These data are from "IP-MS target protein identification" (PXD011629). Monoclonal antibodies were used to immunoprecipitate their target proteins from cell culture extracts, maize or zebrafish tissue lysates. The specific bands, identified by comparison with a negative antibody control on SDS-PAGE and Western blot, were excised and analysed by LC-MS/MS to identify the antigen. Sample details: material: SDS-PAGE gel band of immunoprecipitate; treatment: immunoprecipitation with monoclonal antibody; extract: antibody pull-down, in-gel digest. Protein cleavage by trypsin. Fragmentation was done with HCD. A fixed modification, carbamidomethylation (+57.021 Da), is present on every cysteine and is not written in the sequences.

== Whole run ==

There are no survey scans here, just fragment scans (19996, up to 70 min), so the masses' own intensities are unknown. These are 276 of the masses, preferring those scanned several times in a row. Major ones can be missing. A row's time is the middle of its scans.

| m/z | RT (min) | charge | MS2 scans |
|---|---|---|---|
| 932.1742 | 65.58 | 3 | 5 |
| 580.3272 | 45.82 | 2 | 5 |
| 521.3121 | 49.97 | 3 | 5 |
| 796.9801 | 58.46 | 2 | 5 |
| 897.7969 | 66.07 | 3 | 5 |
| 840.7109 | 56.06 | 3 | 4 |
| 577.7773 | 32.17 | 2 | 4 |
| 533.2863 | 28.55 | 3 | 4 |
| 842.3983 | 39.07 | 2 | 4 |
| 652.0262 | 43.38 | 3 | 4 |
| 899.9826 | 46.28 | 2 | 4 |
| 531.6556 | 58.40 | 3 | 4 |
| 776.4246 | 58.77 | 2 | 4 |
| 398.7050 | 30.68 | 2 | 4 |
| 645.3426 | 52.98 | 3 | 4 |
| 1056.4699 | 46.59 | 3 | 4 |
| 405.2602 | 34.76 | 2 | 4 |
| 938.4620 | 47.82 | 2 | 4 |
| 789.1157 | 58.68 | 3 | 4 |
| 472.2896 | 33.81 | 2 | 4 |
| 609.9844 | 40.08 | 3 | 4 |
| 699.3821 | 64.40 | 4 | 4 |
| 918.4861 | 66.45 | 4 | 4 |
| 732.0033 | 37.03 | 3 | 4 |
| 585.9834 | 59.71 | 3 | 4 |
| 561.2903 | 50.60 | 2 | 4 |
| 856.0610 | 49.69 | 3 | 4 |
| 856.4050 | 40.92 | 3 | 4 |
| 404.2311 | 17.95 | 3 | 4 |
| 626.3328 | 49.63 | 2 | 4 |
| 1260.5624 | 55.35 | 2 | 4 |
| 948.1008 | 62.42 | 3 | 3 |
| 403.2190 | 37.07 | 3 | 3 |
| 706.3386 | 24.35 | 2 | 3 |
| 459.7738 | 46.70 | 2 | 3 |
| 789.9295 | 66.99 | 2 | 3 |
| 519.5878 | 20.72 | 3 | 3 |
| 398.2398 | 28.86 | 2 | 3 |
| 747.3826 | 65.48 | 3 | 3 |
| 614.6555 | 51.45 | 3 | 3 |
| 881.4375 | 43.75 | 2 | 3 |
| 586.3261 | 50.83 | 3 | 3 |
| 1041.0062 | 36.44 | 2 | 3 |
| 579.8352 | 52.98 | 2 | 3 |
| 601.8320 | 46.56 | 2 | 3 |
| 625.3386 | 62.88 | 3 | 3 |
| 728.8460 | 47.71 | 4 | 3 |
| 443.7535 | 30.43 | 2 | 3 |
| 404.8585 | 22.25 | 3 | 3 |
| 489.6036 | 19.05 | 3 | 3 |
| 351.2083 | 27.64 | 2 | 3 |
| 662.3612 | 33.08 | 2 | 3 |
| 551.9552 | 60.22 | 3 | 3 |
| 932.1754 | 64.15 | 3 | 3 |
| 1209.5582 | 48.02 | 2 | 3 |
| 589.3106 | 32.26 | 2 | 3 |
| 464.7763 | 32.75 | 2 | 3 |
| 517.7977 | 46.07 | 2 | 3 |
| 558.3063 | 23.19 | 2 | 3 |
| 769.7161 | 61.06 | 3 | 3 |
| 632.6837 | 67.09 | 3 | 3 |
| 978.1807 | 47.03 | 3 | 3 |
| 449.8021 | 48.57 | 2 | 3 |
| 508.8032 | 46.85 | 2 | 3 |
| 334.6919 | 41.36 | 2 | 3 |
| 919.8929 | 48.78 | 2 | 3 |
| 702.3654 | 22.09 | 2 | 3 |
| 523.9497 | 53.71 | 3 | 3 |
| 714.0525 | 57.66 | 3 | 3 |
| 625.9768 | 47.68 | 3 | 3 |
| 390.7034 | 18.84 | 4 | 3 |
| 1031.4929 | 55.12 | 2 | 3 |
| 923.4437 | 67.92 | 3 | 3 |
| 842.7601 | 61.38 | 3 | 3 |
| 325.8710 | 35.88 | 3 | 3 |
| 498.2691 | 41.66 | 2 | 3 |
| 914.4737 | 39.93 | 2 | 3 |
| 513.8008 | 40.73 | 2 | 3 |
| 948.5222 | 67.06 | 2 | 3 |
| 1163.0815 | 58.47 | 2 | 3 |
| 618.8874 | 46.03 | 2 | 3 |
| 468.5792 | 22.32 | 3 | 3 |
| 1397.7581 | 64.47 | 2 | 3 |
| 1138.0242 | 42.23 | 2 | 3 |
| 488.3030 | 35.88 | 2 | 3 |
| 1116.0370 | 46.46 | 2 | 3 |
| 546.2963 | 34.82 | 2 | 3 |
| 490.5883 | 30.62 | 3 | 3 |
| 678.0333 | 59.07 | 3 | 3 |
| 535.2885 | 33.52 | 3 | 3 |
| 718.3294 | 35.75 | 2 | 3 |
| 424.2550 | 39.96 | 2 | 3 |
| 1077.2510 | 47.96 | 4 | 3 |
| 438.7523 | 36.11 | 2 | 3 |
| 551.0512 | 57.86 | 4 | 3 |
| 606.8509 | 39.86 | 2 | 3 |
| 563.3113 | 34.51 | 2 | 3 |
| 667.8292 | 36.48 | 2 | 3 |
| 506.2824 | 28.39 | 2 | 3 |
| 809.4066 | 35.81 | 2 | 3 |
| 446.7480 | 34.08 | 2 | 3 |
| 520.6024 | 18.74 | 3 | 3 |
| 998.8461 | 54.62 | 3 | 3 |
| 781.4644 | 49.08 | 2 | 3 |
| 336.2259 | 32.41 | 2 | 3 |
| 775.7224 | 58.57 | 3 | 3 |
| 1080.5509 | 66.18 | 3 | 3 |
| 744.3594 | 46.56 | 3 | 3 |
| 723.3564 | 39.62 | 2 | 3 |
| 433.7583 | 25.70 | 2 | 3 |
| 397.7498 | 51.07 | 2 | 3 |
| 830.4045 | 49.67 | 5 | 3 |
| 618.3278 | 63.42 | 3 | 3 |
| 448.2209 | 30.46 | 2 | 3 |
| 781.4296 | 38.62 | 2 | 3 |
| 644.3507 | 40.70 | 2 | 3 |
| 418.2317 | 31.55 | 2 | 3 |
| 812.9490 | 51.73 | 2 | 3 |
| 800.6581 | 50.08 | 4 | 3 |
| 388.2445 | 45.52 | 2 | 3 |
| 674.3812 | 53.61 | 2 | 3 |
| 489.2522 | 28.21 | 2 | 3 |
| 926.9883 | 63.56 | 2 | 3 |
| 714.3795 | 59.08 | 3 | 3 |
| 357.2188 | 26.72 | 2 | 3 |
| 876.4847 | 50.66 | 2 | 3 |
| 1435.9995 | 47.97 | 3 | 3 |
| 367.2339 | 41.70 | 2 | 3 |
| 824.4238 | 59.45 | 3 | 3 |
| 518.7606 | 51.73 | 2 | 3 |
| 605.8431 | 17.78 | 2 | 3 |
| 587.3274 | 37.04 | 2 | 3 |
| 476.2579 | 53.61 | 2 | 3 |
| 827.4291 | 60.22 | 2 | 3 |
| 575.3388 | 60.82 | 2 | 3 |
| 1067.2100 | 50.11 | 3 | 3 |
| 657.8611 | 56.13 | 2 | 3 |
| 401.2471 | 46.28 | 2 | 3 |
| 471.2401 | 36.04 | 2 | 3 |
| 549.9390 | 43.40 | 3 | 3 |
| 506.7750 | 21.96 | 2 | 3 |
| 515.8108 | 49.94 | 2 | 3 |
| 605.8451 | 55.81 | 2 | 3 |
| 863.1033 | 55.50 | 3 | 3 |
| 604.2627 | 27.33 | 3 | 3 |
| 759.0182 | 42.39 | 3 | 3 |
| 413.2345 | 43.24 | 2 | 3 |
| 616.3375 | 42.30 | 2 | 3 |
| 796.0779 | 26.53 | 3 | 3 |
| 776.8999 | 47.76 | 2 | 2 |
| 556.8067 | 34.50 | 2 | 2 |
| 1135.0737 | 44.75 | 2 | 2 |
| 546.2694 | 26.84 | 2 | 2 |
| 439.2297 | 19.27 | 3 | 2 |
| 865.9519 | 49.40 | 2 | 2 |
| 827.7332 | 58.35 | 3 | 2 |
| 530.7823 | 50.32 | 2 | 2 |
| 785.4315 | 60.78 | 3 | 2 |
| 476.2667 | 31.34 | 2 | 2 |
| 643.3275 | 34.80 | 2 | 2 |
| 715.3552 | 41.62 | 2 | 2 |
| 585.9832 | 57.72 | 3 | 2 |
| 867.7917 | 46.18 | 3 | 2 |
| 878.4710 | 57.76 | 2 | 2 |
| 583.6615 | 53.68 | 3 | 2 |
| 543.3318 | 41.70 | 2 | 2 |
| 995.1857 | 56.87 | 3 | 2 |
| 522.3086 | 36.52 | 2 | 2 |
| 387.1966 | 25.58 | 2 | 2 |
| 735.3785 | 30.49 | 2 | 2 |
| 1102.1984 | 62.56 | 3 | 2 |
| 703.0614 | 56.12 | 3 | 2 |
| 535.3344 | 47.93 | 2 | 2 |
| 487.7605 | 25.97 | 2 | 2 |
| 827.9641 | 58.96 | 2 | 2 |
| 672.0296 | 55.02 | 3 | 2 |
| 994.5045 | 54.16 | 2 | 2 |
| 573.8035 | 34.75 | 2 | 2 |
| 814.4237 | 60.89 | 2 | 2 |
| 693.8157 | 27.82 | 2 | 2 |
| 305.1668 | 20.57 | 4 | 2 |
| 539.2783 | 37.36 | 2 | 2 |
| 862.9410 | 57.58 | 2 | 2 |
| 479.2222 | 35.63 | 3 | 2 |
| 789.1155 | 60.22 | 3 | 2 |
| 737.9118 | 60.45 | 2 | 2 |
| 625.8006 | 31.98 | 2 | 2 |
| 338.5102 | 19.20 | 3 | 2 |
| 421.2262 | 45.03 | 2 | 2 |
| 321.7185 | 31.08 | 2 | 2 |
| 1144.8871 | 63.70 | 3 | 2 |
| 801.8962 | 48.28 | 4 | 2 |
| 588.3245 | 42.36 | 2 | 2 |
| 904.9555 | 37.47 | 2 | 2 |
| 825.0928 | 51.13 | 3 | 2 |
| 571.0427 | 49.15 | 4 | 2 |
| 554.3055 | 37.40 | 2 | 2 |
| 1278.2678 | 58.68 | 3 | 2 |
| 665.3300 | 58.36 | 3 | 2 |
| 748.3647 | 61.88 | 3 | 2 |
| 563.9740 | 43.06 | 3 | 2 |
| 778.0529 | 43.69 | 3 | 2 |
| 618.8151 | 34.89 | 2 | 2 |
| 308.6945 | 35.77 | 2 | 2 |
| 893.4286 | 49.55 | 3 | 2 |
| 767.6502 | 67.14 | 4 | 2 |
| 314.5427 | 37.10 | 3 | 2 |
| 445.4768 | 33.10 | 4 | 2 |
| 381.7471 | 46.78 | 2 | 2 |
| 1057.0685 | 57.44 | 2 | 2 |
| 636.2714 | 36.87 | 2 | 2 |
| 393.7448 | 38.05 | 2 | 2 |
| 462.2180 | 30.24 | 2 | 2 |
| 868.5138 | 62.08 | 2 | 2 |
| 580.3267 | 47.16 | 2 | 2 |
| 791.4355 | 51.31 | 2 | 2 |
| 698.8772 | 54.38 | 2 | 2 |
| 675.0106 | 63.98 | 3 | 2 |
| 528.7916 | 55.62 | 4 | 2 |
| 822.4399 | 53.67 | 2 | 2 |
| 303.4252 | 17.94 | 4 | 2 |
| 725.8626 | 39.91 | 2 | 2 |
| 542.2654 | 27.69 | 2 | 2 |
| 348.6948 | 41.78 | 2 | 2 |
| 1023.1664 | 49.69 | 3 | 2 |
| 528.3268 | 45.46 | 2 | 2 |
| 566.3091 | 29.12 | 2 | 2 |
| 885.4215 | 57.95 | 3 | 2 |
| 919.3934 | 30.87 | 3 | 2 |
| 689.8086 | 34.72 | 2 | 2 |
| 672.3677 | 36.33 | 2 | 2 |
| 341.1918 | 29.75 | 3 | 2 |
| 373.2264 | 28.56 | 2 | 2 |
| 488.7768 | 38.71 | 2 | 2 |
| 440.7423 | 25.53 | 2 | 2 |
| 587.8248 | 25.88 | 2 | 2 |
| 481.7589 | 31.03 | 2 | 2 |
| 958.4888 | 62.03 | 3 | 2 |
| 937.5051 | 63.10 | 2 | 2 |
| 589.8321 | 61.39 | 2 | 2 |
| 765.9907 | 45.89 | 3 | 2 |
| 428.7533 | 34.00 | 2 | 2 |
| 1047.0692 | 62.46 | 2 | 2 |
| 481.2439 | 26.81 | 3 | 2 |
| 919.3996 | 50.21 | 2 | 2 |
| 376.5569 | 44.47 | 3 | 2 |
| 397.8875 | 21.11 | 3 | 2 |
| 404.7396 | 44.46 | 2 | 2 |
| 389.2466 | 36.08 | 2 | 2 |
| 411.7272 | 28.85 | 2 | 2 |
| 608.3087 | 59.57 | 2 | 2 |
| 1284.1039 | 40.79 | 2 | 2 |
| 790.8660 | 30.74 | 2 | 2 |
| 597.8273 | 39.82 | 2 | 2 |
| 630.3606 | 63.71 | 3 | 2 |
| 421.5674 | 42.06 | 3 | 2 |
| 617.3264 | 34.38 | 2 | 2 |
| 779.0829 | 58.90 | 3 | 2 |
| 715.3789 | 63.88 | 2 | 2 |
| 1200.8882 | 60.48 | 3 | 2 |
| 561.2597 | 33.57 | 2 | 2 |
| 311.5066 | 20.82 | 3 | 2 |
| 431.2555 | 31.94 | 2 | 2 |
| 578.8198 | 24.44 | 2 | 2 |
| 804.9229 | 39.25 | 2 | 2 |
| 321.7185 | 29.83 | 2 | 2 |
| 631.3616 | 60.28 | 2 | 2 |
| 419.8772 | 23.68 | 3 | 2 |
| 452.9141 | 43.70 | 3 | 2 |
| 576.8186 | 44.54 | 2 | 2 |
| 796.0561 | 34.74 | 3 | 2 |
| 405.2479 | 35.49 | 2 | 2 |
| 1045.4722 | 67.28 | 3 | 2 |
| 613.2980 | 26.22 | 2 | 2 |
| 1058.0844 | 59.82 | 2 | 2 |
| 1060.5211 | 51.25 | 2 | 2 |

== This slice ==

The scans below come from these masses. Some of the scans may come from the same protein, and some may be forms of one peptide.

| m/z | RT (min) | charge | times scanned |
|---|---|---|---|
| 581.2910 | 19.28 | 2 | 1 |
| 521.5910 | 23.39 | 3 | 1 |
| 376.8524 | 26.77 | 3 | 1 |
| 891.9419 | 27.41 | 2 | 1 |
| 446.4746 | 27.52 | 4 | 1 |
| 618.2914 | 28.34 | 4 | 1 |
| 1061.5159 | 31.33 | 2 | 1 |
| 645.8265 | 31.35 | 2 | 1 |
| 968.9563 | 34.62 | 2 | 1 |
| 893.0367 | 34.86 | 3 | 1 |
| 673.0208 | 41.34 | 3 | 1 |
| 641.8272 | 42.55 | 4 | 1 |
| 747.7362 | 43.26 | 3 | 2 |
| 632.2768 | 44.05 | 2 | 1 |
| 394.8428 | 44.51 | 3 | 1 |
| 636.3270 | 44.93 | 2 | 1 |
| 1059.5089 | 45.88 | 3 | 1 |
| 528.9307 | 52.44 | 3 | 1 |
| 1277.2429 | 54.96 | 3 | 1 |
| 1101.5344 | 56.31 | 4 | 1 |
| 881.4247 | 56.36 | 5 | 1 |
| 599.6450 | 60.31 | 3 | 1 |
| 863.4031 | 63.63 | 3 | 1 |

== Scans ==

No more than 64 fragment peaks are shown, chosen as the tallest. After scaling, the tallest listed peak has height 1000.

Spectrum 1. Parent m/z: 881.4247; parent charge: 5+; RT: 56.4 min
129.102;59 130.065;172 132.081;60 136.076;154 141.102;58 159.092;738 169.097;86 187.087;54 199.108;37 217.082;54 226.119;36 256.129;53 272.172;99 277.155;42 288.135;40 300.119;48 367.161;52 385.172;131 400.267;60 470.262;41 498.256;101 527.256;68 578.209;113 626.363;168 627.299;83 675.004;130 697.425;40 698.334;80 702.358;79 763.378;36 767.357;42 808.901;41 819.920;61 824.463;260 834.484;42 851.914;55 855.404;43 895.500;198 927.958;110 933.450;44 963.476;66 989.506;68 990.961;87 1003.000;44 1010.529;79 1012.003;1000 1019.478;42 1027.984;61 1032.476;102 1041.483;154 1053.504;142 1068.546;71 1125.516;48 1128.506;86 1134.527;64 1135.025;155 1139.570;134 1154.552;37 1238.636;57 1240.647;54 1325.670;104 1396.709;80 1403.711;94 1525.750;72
Annotation: y2 272.172, y3 400.267, y5 626.363, y7 824.463, y8 895.500, y9 1010.529, y10 1139.570, y11 1238.636, y12 1325.670, y13 1396.709, y14 1525.750, y14^2+ 763.378, y15^2+ 819.920, y17^2+ 927.958, y18^2+ 963.476, y19^2+ 1012.003, y19^3+ 675.004, y20^2+ 1068.546, b6 697.425, b7 834.484, b10 1240.647, b11 1403.711, b11^2+ 702.358, b14^2+ 851.914, b15^2+ 933.450, b16^2+ 990.961, b17^2+ 1041.483, b18^2+ 1134.527, y19-H2O^2+ 1003.000, b2-H2O 226.119, b17-H2O^2+ 1032.476, b18-H2O^2+ 1125.516, PA-CO internal 141.102, PA internal 169.097, PT internal 199.108, DT internal 217.082, PAS internal 256.129, TW internal 288.135, PDS internal 300.119, PASE internal 385.172, PASEI internal 498.256, PDSYD internal 578.209, PASEIE internal 627.299, immonium Y 136.076, immonium W 159.092, b18^2+ isotope 1135.025
Peptide: DKQVLLHWGYYPDSYDTWIPASEIEASVEDAPTPEKPR - very strong, 99%
From: SWI/SNF complex subunit SMARCC2 (SMARCC2, Q8TAQ2, Homo sapiens)

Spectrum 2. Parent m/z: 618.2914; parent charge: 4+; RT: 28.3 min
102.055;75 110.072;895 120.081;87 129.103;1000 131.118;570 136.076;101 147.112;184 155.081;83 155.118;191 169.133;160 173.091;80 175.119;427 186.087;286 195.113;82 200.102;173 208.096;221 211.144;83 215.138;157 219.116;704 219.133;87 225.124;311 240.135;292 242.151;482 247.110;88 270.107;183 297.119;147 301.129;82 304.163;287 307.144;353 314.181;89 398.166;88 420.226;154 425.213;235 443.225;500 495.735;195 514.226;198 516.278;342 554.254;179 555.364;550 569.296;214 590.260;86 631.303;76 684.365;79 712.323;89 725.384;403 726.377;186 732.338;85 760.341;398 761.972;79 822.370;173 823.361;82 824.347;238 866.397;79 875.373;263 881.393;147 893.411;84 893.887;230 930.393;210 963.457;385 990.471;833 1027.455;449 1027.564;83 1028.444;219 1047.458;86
Annotation: y2 219.133, y4 443.225, y5 590.260, y9 930.393, y10 1027.455, y10^2+ 514.226, y18^2+ 893.887, b2 242.151, b6 684.365, y4-H2O 425.213, y7-CH4SO 712.323, y9-CH4SO 866.397, y10-CH4SO 963.457, b2-NH3 225.124, PGD internal 270.107, GQK internal 314.181, PGDQ internal 398.166, immonium E 102.055, immonium H 110.072
Peptide: LQGQKEPGDQGPAHPPGADM(ox)SHSL - strong, 90%
From: Small ribosomal subunit protein uS2m (MRPS2, Q9Y399, Homo sapiens)
Probable second peptide in the scan: LPPNTNDEVDEDPTGNK (3+), giving y1 147.112, b2 211.144, y5 516.278, y6 631.303, y7 760.341, y8 875.373, b8 881.393

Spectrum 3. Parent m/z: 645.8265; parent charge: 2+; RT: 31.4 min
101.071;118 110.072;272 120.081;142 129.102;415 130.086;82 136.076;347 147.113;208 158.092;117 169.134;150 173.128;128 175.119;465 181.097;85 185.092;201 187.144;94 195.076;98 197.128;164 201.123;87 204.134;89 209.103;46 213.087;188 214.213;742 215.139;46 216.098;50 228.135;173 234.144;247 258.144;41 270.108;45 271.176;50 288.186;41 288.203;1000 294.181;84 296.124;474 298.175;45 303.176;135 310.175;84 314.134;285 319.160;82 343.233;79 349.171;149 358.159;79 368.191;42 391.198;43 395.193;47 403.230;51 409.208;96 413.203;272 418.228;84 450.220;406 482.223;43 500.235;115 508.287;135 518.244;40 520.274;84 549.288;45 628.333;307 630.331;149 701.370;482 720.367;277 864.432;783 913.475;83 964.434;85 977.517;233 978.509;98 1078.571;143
Annotation: y1 175.119, y2 303.176, y5 630.331, y6 701.370, y7 864.432, y8 977.517, y9 1078.571, b2 213.087, b3 314.134, y1-NH3 158.092, b2-H2O 195.076, b3-H2O 296.124, b4-H2O 409.208, a2 185.092, immonium Q 101.071, immonium Y 136.076
Peptide: DPTLYANNVQR - very strong, 99%
From: Lysophospholipid acyltransferase LPCAT4 (LPCAT4, Q643R3, Homo sapiens)

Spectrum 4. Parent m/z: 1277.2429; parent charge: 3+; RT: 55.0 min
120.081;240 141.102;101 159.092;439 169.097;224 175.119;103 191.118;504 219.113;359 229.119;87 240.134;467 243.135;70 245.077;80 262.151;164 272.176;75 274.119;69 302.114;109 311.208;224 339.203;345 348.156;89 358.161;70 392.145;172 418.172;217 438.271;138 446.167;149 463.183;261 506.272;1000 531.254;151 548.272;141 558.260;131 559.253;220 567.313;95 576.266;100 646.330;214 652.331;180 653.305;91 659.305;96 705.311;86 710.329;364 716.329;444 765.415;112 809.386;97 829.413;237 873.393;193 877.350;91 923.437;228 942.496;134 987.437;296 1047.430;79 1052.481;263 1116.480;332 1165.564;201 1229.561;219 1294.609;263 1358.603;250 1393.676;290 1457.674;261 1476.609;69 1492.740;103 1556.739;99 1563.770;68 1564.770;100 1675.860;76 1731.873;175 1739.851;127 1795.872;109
Annotation: y1 175.119, y2 262.151, y4 506.272, y5 653.305, y6 710.329, y7 873.393, y8 987.437, y9 1116.480, y10 1229.561, y11 1358.603, y12 1457.674, y13 1556.739, y16 1795.872, b4 446.167, b5 559.253, y6-CH4SO 646.330, y8-CH4SO 923.437, y9-CH4SO 1052.481, y10-CH4SO 1165.564, y11-CH4SO 1294.609, y12-CH4SO 1393.676, y13-CH4SO 1492.740, y16-CH4SO 1731.873, a4 418.172, a5 531.254, APA internal 240.134, PAAV internal 339.203, PAAVV internal 438.271, PAAVVE internal 567.313, immonium F 120.081, immonium W 159.092
Peptide: GSDWLGDQDAIHYM(ox)TEQAPAAVVELENYGM(ox)PFSR - strong, 90%
From: Succinate dehydrogenase [ubiquinone] flavoprotein subunit, mitochondrial (SDHA, P31040, Homo sapiens)

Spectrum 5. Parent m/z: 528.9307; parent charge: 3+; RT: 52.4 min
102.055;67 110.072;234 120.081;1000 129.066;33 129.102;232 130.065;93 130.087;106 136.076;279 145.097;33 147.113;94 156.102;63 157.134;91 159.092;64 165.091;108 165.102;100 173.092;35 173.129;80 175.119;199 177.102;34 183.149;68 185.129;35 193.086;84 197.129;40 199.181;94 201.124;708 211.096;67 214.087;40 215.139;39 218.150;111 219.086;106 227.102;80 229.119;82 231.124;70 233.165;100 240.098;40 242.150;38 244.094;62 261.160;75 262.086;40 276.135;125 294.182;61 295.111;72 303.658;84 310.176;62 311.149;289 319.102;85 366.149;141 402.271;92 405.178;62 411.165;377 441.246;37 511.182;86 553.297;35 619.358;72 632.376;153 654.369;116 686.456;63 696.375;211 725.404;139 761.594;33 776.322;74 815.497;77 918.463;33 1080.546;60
Annotation: y1 147.113, y2 218.150, y4 402.271, y6 696.375, b2 173.092, b7 776.322, y1-H2O 129.102, y1-NH3 130.087, y2-NH3 201.124, y6-CH4SO 632.376, a2 145.097, FM(ox)A internal 366.149, immonium E 102.055, immonium F 120.081
Peptide: TAM(ox)NVNEIFM(ox)AIAK - moderate, 65%; else TSMNVNEIFM(ox)AIAK - very weak, 20%
Different peptides fit this precursor.
From: Ras-related protein Rab-5C (RAB5C, P51148, Homo sapiens), if the peptide is right

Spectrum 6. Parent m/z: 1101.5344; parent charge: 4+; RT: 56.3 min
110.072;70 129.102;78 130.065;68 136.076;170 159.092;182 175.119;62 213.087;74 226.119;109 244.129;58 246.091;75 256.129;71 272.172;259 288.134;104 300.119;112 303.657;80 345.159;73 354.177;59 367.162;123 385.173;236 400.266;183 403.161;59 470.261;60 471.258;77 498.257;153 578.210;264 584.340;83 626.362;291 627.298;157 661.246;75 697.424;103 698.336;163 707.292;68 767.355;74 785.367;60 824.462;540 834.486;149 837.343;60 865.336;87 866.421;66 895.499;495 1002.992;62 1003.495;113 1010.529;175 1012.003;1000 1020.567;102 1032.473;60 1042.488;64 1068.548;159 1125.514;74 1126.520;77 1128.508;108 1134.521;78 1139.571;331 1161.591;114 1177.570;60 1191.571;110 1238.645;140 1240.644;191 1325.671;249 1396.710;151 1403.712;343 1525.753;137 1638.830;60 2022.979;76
The same neutral mass as scan 1, in a different charge state and at about the same time. Shared peaks include that scan's y9, y10, y11, y12, y13, y14, y19^2+ and y20^2+.
Annotation: y1 175.119, y2 272.172, y3 400.266, y5 626.362, y7 824.462, y8 895.499, y9 1010.529, y10 1139.571, y11 1238.645, y12 1325.671, y13 1396.710, y14 1525.753, y15 1638.830, y19^2+ 1012.003, y20^2+ 1068.548, y21^2+ 1161.591, b2 244.129, b4 471.258, b5 584.340, b6 697.424, b7 834.486, b8 1020.567, b10 1240.644, b11 1403.712, b18^2+ 1134.521, y19-H2O^2+ 1002.992, y19-NH3^2+ 1003.495, b2-H2O 226.119, b3-H2O 354.177, b17-H2O^2+ 1032.473, b18-H2O^2+ 1125.514, PD internal 213.087, PAS internal 256.129, TW internal 288.134, PDS internal 300.119, PASE internal 385.173, DTW internal 403.161, PASEI internal 498.257, PDSYD internal 578.210, PASEIE internal 627.298, immonium H 110.072, immonium Y 136.076, immonium W 159.092
Peptide: DKQVLLHWGYYPDSYDTWIPASEIEASVEDAPTPEKPR - very strong, 98%
From: SWI/SNF complex subunit SMARCC2 (SMARCC2, Q8TAQ2, Homo sapiens)

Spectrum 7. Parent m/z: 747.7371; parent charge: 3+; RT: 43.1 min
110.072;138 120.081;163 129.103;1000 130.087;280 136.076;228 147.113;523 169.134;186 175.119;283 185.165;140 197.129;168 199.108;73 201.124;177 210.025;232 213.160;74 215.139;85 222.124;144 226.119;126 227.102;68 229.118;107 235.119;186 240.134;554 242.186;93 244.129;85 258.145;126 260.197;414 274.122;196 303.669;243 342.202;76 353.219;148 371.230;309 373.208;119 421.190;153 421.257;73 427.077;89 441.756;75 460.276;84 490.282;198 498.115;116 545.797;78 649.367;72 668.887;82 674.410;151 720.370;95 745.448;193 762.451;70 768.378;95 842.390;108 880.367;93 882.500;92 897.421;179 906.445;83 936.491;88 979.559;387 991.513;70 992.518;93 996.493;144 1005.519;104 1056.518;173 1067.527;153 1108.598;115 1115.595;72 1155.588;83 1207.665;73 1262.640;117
Annotation: y1 147.113, y2 260.197, y4 460.276, y6 674.410, y7 745.448, y8 882.500, y8^2+ 441.756, y9 979.559, y9^2+ 490.282, y10 1108.598, y11 1207.665, b2 258.145, b3 371.230, b7 906.445, b10 1262.640, b17^2+ 991.513, y1-H2O 129.103, y1-NH3 130.087, y2-H2O 242.186, y10-H2O^2+ 545.797, b2-H2O 240.134, b3-H2O 353.219, b9-H2O 1115.595, TI-H2O internal 197.129, EP-CO internal 199.108, LD-CO internal 201.124, TI internal 215.139, EP internal 227.102, LD internal 229.118, PH internal 235.119, DK internal 244.129, LC internal 274.122, LCF internal 421.190, immonium H 110.072, immonium F 120.081
Peptide: EKLCFLDKVEPHATIAEIK - very strong, 99%
From: Very-long-chain enoyl-CoA reductase (TECR, Q9NZ01, Homo sapiens)

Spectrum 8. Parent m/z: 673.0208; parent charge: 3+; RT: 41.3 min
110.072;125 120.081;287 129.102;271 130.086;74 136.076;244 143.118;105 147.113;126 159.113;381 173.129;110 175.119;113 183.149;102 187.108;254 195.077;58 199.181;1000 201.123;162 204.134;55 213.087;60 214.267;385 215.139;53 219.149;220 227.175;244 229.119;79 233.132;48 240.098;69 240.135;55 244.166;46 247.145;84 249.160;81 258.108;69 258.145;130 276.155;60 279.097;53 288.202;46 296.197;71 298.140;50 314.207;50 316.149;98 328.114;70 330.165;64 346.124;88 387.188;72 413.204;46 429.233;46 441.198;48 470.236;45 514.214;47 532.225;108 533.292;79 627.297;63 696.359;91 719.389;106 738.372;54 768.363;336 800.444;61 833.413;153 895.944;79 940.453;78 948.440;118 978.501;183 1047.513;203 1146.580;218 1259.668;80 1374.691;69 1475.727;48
Annotation: y1 147.113, y2 276.155, y4 533.292, y5 696.359, y6 833.413, y7 948.440, y8 1047.513, y9 1146.580, y10 1259.668, y11 1374.691, y12 1475.727, y12^2+ 738.372, y15^2+ 895.944, b2 227.175, b3 314.207, y1-H2O 129.102, y1-NH3 130.086, y2-H2O 258.145, y3-H2O 387.188, b3-H2O 296.197, a2 199.181, SV-CO internal 159.113, IS-CO internal 173.129, SV internal 187.108, IS internal 201.123, VE internal 229.119, SVE-H2O internal 298.140, SVE internal 316.149, ETD-H2O internal 328.114, VET internal 330.165, ETD internal 346.124, ISVE internal 429.233, immonium H 110.072, immonium Y 136.076
Peptide: LISVETDIVVDHYKEEK - very strong, 99%
From: Heat shock protein 75 kDa, mitochondrial (TRAP1, Q12931, Homo sapiens)

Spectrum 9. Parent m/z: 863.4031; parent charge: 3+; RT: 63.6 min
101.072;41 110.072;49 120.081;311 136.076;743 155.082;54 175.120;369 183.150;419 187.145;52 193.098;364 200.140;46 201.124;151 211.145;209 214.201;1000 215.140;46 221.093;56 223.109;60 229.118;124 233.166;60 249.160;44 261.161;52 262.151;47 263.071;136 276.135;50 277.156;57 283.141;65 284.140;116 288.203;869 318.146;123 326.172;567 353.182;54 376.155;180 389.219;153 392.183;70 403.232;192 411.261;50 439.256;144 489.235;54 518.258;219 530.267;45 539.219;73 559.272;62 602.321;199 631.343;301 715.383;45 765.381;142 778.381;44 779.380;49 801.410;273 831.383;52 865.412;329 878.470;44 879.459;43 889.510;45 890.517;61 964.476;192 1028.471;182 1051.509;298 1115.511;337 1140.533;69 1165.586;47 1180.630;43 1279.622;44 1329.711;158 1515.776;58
Annotation: y1 175.120, y2 288.203, y3 403.232, y4 518.258, y5 631.343, y6 778.381, y7 865.412, y8 1028.471, y9 1115.511, b2 221.093, b3 318.146, y7-CH4SO 801.410, y8-CH4SO 964.476, y9-CH4SO 1051.509, y11-CH4SO 1279.622, a2 193.098, PID internal 326.172, LM(ox)D internal 376.155, DLY internal 392.183, PIDL internal 439.256, YPID internal 489.235, YLM(ox)D internal 539.219, PIDLY internal 602.321, PIDLYY internal 765.381, immonium Y 136.076
Peptide: GYPIDLYYLM(ox)DLSYSM(ox)LDDLR - very strong, 99%
From: Integrin beta-2 (ITGB2, P05107, Homo sapiens)

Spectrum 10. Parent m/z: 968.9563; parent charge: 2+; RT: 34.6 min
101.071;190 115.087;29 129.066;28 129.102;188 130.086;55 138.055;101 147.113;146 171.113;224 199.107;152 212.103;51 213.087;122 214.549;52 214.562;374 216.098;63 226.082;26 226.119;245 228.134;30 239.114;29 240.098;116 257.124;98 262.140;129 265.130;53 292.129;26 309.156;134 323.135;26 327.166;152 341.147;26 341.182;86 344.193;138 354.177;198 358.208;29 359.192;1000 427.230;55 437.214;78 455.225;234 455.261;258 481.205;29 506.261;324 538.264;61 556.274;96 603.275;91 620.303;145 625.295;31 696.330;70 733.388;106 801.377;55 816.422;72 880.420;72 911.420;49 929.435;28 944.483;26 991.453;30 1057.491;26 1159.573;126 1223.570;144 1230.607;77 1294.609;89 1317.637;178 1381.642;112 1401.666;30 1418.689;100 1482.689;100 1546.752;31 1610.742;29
Annotation: y1 147.113, y2 262.140, y3 359.192, y4 506.261, y5 620.303, y6 733.388, y7 880.420, y10 1223.570, y11 1294.609, y12 1381.642, y13 1482.689, y14 1610.742, b2 199.107, b3 327.166, b4 455.225, b5 556.274, b8 801.377, b9 929.435, b10 1057.491, y1-H2O 129.102, y1-NH3 130.086, y3-H2O 341.182, y5-NH3 603.275, y7-CH4SO 816.422, y8-CH4SO 944.483, y8-NH3 991.453, y10-CH4SO 1159.573, y11-CH4SO 1230.607, y12-CH4SO 1317.637, y13-CH4SO 1418.689, y14-CH4SO 1546.752, b3-H2O 309.156, b4-H2O 437.214, b5-H2O 538.264, b6-H2O 625.295, b7-H2O 696.330, b9-H2O 911.420, a2 171.113, a4 427.230, PD internal 213.087, SQ internal 216.098, PQ internal 226.119, LN internal 228.134, QQ internal 257.124, PQQ internal 354.177, immonium Q 101.071
Peptide: TPQQTSASQQM(ox)LNFPDK - very strong, 99%
From: SWI/SNF complex subunit SMARCC2 (SMARCC2, Q8TAQ2, Homo sapiens)

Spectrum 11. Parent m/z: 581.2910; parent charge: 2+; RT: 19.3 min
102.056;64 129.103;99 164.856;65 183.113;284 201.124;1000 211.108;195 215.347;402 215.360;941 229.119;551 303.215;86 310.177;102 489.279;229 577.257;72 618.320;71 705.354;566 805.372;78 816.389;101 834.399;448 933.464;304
Annotation: y2 303.215, y4 489.279, y5 618.320, y6 705.354, y7 834.399, y8 933.464, b2 229.119, y1-H2O 129.103, y7-H2O 816.389, b2-H2O 211.108, b3-H2O 310.177, a1 102.056, a2 201.124
Peptide: EVVESEGERK - very strong, 99%
From: SWI/SNF complex subunit SMARCC2 (SMARCC2, Q8TAQ2, Homo sapiens)

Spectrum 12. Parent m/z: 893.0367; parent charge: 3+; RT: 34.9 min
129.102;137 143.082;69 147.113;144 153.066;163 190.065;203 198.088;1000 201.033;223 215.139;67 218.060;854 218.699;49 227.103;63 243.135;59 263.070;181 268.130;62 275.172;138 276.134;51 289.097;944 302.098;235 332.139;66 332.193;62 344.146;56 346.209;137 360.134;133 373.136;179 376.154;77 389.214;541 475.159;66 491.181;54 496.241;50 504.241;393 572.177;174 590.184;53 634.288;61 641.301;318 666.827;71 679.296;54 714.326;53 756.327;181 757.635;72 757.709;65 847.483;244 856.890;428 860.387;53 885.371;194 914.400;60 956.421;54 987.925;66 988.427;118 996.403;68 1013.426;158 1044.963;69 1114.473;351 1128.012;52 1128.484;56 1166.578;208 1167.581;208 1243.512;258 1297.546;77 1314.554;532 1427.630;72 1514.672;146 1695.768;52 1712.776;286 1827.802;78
Annotation: y1 147.113, y2 275.172, y3 332.193, y4 389.214, y5 504.241, y6 641.301, y7 756.327, y8 885.371, y9 1013.426, y10 1114.473, y11 1243.512, y12 1314.554, y13 1427.630, y13^2+ 714.326, y14 1514.672, y16 1712.776, y16^2+ 856.890, y17 1827.802, y17^2+ 914.400, y18^2+ 987.925, b2 218.060, b3 289.097, b4 360.134, b5 475.159, b6 590.184, y1-H2O 129.102, y9-NH3 996.403, b6-H2O 572.177, a2 190.065, a4 332.139, AA internal 143.082, M(ox)D internal 263.070, ADD internal 302.098, DDI internal 344.146, QED internal 373.136, DIM(ox) internal 376.154, DDIM(ox) internal 491.181, y18^2+ isotope 988.427
Peptide: GCAADDIM(ox)DPTSLAETQEDHN(deam)GGQK - very strong, 99%
From: Integrin beta-2 (ITGB2, P05107, Homo sapiens)

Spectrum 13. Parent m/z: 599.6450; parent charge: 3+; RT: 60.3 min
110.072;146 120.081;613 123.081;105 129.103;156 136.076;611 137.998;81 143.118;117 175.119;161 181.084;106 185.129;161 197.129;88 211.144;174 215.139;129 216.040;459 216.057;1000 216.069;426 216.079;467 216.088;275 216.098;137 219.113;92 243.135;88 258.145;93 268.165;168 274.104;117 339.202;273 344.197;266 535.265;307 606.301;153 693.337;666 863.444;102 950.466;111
Annotation: y1 175.119, y4 535.265, y5 606.301, y6 693.337, y8 863.444, y9 950.466, b3 274.104, SGL internal 258.145, immonium Y 136.076
Peptide: TDGILALYSGLSASLCR - strong, 90%
From: Mitochondrial dicarboxylate carrier (SLC25A10, Q9UBX3, Homo sapiens)

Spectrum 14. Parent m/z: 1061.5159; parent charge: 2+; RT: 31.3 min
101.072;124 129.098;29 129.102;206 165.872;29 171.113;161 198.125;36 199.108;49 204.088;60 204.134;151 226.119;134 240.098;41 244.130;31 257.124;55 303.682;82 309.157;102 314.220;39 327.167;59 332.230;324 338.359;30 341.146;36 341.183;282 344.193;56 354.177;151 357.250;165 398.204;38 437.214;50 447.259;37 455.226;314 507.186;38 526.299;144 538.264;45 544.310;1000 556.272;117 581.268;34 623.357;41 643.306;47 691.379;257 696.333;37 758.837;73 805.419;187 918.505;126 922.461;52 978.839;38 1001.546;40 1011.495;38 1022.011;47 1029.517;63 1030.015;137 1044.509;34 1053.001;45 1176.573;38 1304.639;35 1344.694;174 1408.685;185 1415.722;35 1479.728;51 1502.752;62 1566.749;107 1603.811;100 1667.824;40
Compared with scan 10, the neutral mass is about 185.12 Da heavier. Recurring here: scan 10's b2, b3, b4 and b5. Moved by the same mass: that scan's y1 to 332.230 (y3 here), y2 to 447.259 (y4 here), y3 to 544.310 (y5 here), y4 to 691.379 (y6 here), y5 to 805.419 (y7 here).
Annotation: y2 204.134, y3 332.230, y4 447.259, y5 544.310, y6 691.379, y7 805.419, y8 918.505, y12 1408.685, y13 1479.728, y14 1566.749, b2 199.108, b3 327.167, b4 455.226, b5 556.272, b6 643.306, y1-H2O 129.102, y3-H2O 314.220, y5-H2O 526.299, y9-CH4SO 1001.546, y10-NH3 1176.573, y11-NH3 1304.639, y12-CH4SO 1344.694, y13-CH4SO 1415.722, y14-CH4SO 1502.752, y15-CH4SO 1603.811, b3-H2O 309.157, b4-H2O 437.214, b5-H2O 538.264, b7-H2O 696.333, a2 171.113, precursor-CH4SO^2+ 1029.517, precursor-NH3^2+ 1053.001, PQ-CO internal 198.125, PQ internal 226.119, DK internal 244.130, QQ internal 257.124, PDK internal 341.183, PQQ internal 354.177, PDKG internal 398.204, immonium Q 101.072, precursor-CH4SO^2+ isotope 1030.015
Peptide: TPQQTSASQQM(ox)LNFPDKGK - very strong, 99%
From: SWI/SNF complex subunit SMARCC2 (SMARCC2, Q8TAQ2, Homo sapiens)

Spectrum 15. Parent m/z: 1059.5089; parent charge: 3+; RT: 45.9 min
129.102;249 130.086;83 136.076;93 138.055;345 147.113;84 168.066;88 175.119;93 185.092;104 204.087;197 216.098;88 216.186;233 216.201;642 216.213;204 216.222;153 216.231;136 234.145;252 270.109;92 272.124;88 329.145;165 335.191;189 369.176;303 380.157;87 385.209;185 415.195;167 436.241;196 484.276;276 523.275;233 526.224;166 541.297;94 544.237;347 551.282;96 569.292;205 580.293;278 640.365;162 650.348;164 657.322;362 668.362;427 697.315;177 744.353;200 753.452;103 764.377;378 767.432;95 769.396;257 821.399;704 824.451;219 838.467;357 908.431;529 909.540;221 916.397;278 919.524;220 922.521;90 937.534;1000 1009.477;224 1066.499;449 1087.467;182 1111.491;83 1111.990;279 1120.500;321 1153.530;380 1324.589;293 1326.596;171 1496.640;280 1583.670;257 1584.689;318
Annotation: y1 147.113, y2 234.145, y3 335.191, y4 436.241, y5 523.275, y6 580.293, y8 764.377, y9 821.399, y10 908.431, y11 1009.477, y12 1066.499, y13 1153.530, y15 1324.589, y17 1496.640, y18 1583.670, y25^2+ 1120.500, b9 838.467, b10 937.534, y1-NH3 130.086, y25-H2O^2+ 1111.491, y25-NH3^2+ 1111.990, b10-H2O 919.524, a2 129.102, a10 909.540, PS internal 185.092, SQ internal 216.098, SPS internal 272.124, PGSS internal 329.145, PSPS internal 369.176, PSSL internal 385.209, PSSLV internal 484.276, PGSSSQ internal 544.237, PSPSSL internal 569.292
Peptide: VGLPSPSSLVPGSSSQLSGN(deam)GNSGTSGPSGSTTSK - strong, 95%
From: Integrator complex subunit 12 (INTS12, Q96CB8, Homo sapiens)

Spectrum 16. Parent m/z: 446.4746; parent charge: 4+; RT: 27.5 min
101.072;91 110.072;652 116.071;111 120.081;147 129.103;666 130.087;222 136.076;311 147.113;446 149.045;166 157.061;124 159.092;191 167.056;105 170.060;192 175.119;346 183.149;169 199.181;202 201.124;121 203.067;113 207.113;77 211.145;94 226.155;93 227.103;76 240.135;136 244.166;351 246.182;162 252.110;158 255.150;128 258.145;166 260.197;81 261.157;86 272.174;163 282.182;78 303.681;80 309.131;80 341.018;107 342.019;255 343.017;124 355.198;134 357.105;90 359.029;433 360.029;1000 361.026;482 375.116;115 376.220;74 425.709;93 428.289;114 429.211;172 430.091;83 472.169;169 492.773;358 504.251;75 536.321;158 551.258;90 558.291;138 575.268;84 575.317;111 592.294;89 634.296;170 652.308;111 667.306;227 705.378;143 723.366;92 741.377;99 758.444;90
Annotation: y1 147.113, y2 244.166, y6 758.444, y8^2+ 492.773, b2 203.067, b4 375.116, b5 472.169, y1-H2O 129.103, y1-NH3 130.087, y2-H2O 226.155, y3-H2O 355.198, b4-H2O 357.105
Peptide: SDGDPIVDPEKEKEPK - strong, 90%
From: SWI/SNF complex subunit SMARCC2 (SMARCC2, Q8TAQ2, Homo sapiens)

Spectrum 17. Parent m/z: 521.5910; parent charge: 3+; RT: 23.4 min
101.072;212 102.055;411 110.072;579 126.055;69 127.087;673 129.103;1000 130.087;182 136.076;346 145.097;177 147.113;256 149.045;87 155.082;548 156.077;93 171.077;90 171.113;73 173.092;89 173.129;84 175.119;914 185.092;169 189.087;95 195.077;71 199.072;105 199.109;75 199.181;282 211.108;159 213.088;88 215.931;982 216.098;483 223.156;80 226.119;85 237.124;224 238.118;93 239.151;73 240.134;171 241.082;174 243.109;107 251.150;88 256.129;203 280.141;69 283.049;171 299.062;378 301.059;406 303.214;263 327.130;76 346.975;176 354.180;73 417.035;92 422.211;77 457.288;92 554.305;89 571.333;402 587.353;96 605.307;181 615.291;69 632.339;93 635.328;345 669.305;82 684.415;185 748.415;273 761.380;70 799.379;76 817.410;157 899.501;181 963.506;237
Annotation: y1 175.119, y2 303.214, y5 635.328, y6 748.415, y8 963.506, b2 155.082, b3 256.129, y4-CH4SO 457.288, y5-CH4SO 571.333, y6-CH4SO 684.415, y8-CH4SO 899.501, b3-H2O 238.118, a2 127.087, immonium Q 101.072, immonium E 102.055
Peptide: GPTSQESQLNAM(ox)KR - very strong, 99%
From: Integrator complex subunit 12 (INTS12, Q96CB8, Homo sapiens)

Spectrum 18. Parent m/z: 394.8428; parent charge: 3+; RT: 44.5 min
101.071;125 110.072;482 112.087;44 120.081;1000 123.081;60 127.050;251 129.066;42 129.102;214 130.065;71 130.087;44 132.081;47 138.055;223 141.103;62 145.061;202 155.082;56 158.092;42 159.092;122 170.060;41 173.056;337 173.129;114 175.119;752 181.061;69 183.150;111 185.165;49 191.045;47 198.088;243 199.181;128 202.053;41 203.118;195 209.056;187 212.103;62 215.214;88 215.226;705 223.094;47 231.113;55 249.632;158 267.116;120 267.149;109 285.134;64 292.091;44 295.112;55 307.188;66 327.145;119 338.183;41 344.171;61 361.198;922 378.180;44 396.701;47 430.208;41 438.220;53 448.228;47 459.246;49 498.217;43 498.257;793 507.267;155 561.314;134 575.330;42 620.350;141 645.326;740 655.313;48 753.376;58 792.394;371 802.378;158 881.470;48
Annotation: y1 175.119, y2 361.198, y3 498.257, y3^2+ 249.632, y4 645.326, y5 792.394, y5^2+ 396.701, b2 173.056, y1-NH3 158.092, y2-NH3 344.171, a2 145.061, GA-CO internal 101.071, GA internal 129.066, M(ox)F-CO internal 267.116, FH internal 285.134, M(ox)F internal 295.112, immonium H 110.072, immonium R-NH3 112.087, immonium F 120.081, immonium W 159.092
Peptide: DGAM(ox)FFHWR - very strong, 99%
From: DNA methyltransferase 1-associated protein 1 (DMAP1, Q9NPF5, Homo sapiens)

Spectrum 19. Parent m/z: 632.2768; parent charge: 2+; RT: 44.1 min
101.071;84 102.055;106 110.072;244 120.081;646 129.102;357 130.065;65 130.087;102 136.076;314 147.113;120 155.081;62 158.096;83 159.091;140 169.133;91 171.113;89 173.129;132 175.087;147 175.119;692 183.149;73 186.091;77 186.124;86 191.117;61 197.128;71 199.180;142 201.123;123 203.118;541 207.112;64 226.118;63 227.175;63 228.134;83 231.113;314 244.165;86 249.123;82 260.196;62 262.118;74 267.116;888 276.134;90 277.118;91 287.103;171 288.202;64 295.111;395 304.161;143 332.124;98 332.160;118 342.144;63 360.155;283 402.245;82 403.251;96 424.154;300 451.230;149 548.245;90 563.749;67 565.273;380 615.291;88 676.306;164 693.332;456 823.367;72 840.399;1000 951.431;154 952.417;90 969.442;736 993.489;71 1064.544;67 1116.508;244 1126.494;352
Annotation: y1 175.119, y2 304.161, y3 451.230, y4 565.273, y5 693.332, y6 840.399, y7 969.442, y8 1116.508, b2 295.111, b3 424.154, y4-NH3 548.245, y5-NH3 676.306, y6-NH3 823.367, y7-H2O 951.431, y7-NH3 952.417, b2-CH4SO 231.113, b3-CH4SO 360.155, a2 267.116, FE-CO internal 249.123, NF internal 262.118, FQ internal 276.134, FE internal 277.118, immonium Q 101.071, immonium E 102.055, immonium F 120.081
Peptide: M(ox)FEFQNFER - very strong, 99%
From: Mitofusin-2 (MFN2, O95140, Homo sapiens)

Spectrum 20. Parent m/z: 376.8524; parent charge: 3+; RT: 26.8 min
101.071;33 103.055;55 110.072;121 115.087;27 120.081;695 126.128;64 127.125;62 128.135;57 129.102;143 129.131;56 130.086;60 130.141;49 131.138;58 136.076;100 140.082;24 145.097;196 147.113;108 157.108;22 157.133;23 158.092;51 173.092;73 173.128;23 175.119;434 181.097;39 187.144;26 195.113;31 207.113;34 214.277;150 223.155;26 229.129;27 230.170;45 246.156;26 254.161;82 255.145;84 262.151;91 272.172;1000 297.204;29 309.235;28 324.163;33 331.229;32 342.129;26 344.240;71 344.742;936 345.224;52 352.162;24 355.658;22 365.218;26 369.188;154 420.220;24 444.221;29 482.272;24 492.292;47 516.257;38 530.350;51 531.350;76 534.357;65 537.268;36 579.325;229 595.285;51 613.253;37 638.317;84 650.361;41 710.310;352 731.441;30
Annotation: y1 175.119, y2 272.172, y8^3+ 324.163, b6 595.285, b7 710.310, b7^2+ 355.658, y1-H2O 157.108, y1-NH3 158.092, y2-H2O 254.161, y2-NH3 255.145, y4-H2O 516.257, immonium H 110.072, immonium F 120.081
Peptide: SAGLHEDFPR - strong, 90%
From: RING-type domain-containing protein (LOC100384168, A0A804NGJ3, Zea mays)

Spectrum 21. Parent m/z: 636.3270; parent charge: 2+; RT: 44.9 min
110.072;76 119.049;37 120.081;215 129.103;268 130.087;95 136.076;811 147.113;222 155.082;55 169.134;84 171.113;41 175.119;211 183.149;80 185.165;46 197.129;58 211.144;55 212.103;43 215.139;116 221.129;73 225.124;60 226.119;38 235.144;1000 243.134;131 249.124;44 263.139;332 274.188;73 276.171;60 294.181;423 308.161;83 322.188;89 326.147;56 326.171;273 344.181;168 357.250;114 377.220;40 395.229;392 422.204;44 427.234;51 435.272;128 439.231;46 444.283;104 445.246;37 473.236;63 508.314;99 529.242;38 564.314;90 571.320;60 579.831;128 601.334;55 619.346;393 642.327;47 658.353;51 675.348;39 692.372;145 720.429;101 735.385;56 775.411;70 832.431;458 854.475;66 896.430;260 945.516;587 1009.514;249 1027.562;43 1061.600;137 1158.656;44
Annotation: y1 175.119, y2 322.188, y3 435.272, y4 564.314, y5 692.372, y7 896.430, y8 1009.514, b2 263.139, y5-NH3 675.348, y6-CH4SO 775.411, y7-CH4SO 832.431, y8-CH4SO 945.516, a2 235.144, immonium F 120.081, immonium Y 136.076
Peptide: YVLGM(ox)QELFR - very strong, 99%
From: THO complex subunit 3 (THOC3, Q96J01, Homo sapiens)

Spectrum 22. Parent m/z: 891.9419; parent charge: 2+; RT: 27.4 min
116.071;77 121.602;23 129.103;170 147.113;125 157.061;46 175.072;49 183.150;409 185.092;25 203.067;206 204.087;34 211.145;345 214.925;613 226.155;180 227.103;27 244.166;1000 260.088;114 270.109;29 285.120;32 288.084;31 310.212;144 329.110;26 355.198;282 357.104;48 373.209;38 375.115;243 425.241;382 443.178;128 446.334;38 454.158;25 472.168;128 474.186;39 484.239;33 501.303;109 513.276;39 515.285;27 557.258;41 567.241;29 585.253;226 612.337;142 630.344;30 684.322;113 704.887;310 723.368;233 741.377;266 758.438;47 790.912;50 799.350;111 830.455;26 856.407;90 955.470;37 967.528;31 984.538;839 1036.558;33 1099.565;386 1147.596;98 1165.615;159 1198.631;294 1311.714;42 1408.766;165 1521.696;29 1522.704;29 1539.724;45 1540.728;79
Same neutral mass as scan 16, in a different charge state and at about the same time. Recurring here: scan 16's b2, b4, b5, y1, y2 and y6.
Annotation: y1 147.113, y2 244.166, y3 373.209, y4 501.303, y5 630.344, y6 758.438, y8 984.538, y9 1099.565, y10 1198.631, y11 1311.714, y12 1408.766, y12^2+ 704.887, y14^2+ 790.912, b2 203.067, b3 260.088, b4 375.115, b5 472.168, b6 585.253, b7 684.322, b8 799.350, b14 1539.724, y1-H2O 129.103, y2-H2O 226.155, y3-H2O 355.198, y5-H2O 612.337, b4-H2O 357.104, b5-H2O 454.158, b6-H2O 567.241, b14-H2O 1521.696, b14-NH3 1522.704, a2 175.072, a6 557.258, PI-CO internal 183.150, PI internal 211.145, PE internal 227.103, GDP internal 270.109, DGD internal 288.084, PIV internal 310.212, DPIV internal 425.241, PEKE internal 484.239, EKEK internal 515.285, PEKEKE internal 741.377, b14 isotope 1540.728
Peptide: SDGDPIVDPEKEKEPK - very strong, 99%
From: SWI/SNF complex subunit SMARCC2 (SMARCC2, Q8TAQ2, Homo sapiens)

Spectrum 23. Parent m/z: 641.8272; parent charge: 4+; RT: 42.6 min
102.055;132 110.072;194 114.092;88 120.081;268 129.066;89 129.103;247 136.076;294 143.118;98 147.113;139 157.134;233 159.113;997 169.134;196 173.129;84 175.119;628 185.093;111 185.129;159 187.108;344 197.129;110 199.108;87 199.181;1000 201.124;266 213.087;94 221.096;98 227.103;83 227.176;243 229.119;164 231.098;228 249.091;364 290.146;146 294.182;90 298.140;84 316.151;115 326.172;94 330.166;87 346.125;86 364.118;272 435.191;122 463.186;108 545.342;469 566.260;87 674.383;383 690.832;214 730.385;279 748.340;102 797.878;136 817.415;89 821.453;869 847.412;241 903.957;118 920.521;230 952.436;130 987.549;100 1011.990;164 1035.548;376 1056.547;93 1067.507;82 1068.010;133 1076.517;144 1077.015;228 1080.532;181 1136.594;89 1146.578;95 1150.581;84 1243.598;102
Compared with scan 8, the neutral mass is about 547.24 Da heavier. Shared peaks include that scan's b2. Moved by the same mass, divided by the ion's charge: scan 8's y4 to 1080.532 (y8 here), y5 to 1243.598 (y9 here), y12^2+ to 1011.990 (y16^2+ here).
Annotation: y1 175.119, y2 290.146, y4 566.260, y7 952.436, y8 1080.532, y9 1243.598, y10^2+ 690.832, y11^2+ 748.340, y12^2+ 797.878, y13^2+ 847.412, y14^2+ 903.957, y16^2+ 1011.990, y17^2+ 1076.517, b2 227.176, y17-H2O^2+ 1067.507, y17-NH3^2+ 1068.010, a2 199.181, SVE-H2O internal 298.140, SVE internal 316.151, VET internal 330.166, ETD internal 346.125, immonium E 102.055, immonium H 110.072, immonium F 120.081, immonium Y 136.076, y17^2+ isotope 1077.015
Peptide: LISVETDIVVDHYKEEKFEDR - very strong, 99%
From: Heat shock protein 75 kDa, mitochondrial (TRAP1, Q12931, Homo sapiens)

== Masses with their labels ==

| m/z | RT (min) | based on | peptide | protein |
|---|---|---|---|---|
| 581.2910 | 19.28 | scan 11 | EVVESEGERK | SMARCC2 |
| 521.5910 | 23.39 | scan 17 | GPTSQESQLNAM(ox)KR | INTS12 |
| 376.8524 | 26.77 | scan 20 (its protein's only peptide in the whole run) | SAGLHEDFPR | RING-type domain-containing protein (A0A804NGJ3) (rests on one peptide) |
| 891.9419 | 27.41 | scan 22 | SDGDPIVDPEKEKEPK | SMARCC2 |
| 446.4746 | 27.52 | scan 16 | SDGDPIVDPEKEKEPK | SMARCC2 |
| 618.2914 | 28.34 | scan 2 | LQGQKEPGDQGPAHPPGADM(ox)SHSL | MRPS2 |
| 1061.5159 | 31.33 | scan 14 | TPQQTSASQQM(ox)LNFPDKGK | SMARCC2 |
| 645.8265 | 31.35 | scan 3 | DPTLYANNVQR | LPCAT4 |
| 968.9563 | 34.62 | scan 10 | TPQQTSASQQM(ox)LNFPDK | SMARCC2 |
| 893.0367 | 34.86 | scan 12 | GCAADDIM(ox)DPTSLAETQEDHN(deam)GGQK | ITGB2 |
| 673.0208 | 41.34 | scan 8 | LISVETDIVVDHYKEEK | TRAP1 |
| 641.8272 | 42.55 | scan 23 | LISVETDIVVDHYKEEKFEDR | TRAP1 |
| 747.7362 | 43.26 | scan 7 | EKLCFLDKVEPHATIAEIK | TECR |
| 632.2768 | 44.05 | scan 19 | M(ox)FEFQNFER | MFN2 |
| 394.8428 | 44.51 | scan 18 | DGAM(ox)FFHWR | DMAP1 |
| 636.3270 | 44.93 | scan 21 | YVLGM(ox)QELFR | THOC3 |
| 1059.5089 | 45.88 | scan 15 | VGLPSPSSLVPGSSSQLSGN(deam)GNSGTSGPSGSTTSK | INTS12 |
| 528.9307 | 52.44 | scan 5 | TAM(ox)NVNEIFM(ox)AIAK (uncertain) | RAB5C, if the peptide is right |
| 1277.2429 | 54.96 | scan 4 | GSDWLGDQDAIHYM(ox)TEQAPAAVVELENYGM(ox)PFSR | SDHA |
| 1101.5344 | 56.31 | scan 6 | DKQVLLHWGYYPDSYDTWIPASEIEASVEDAPTPEKPR | SMARCC2 |
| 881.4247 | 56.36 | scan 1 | DKQVLLHWGYYPDSYDTWIPASEIEASVEDAPTPEKPR | SMARCC2 |
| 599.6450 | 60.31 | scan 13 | TDGILALYSGLSASLCR | SLC25A10 |
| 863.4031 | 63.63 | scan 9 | GYPIDLYYLM(ox)DLSYSM(ox)LDDLR | ITGB2 |

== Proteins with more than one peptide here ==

- Scans 1, 6, 10, 11, 14, 16 and 22: 5 peptides of SWI/SNF complex subunit SMARCC2 (SMARCC2, Q8TAQ2, Homo sapiens). These scans cover residues 198-235, 548-566, 813-828 and 837-846 of its 1214 residues.
- Scans 8 and 23: 2 peptides of Heat shock protein 75 kDa, mitochondrial (TRAP1, Q12931, Homo sapiens). These scans cover residues 547-567 of its 704 residues.
- Scans 9 and 12: 2 peptides of Integrin beta-2 (ITGB2, P05107, Homo sapiens). These scans cover residues 72-96 and 124-144 of its 769 residues.
- Scans 15 and 17: 2 peptides of Integrator complex subunit 12 (INTS12, Q96CB8, Homo sapiens). These scans cover residues 385-419 and 434-447 of its 462 residues.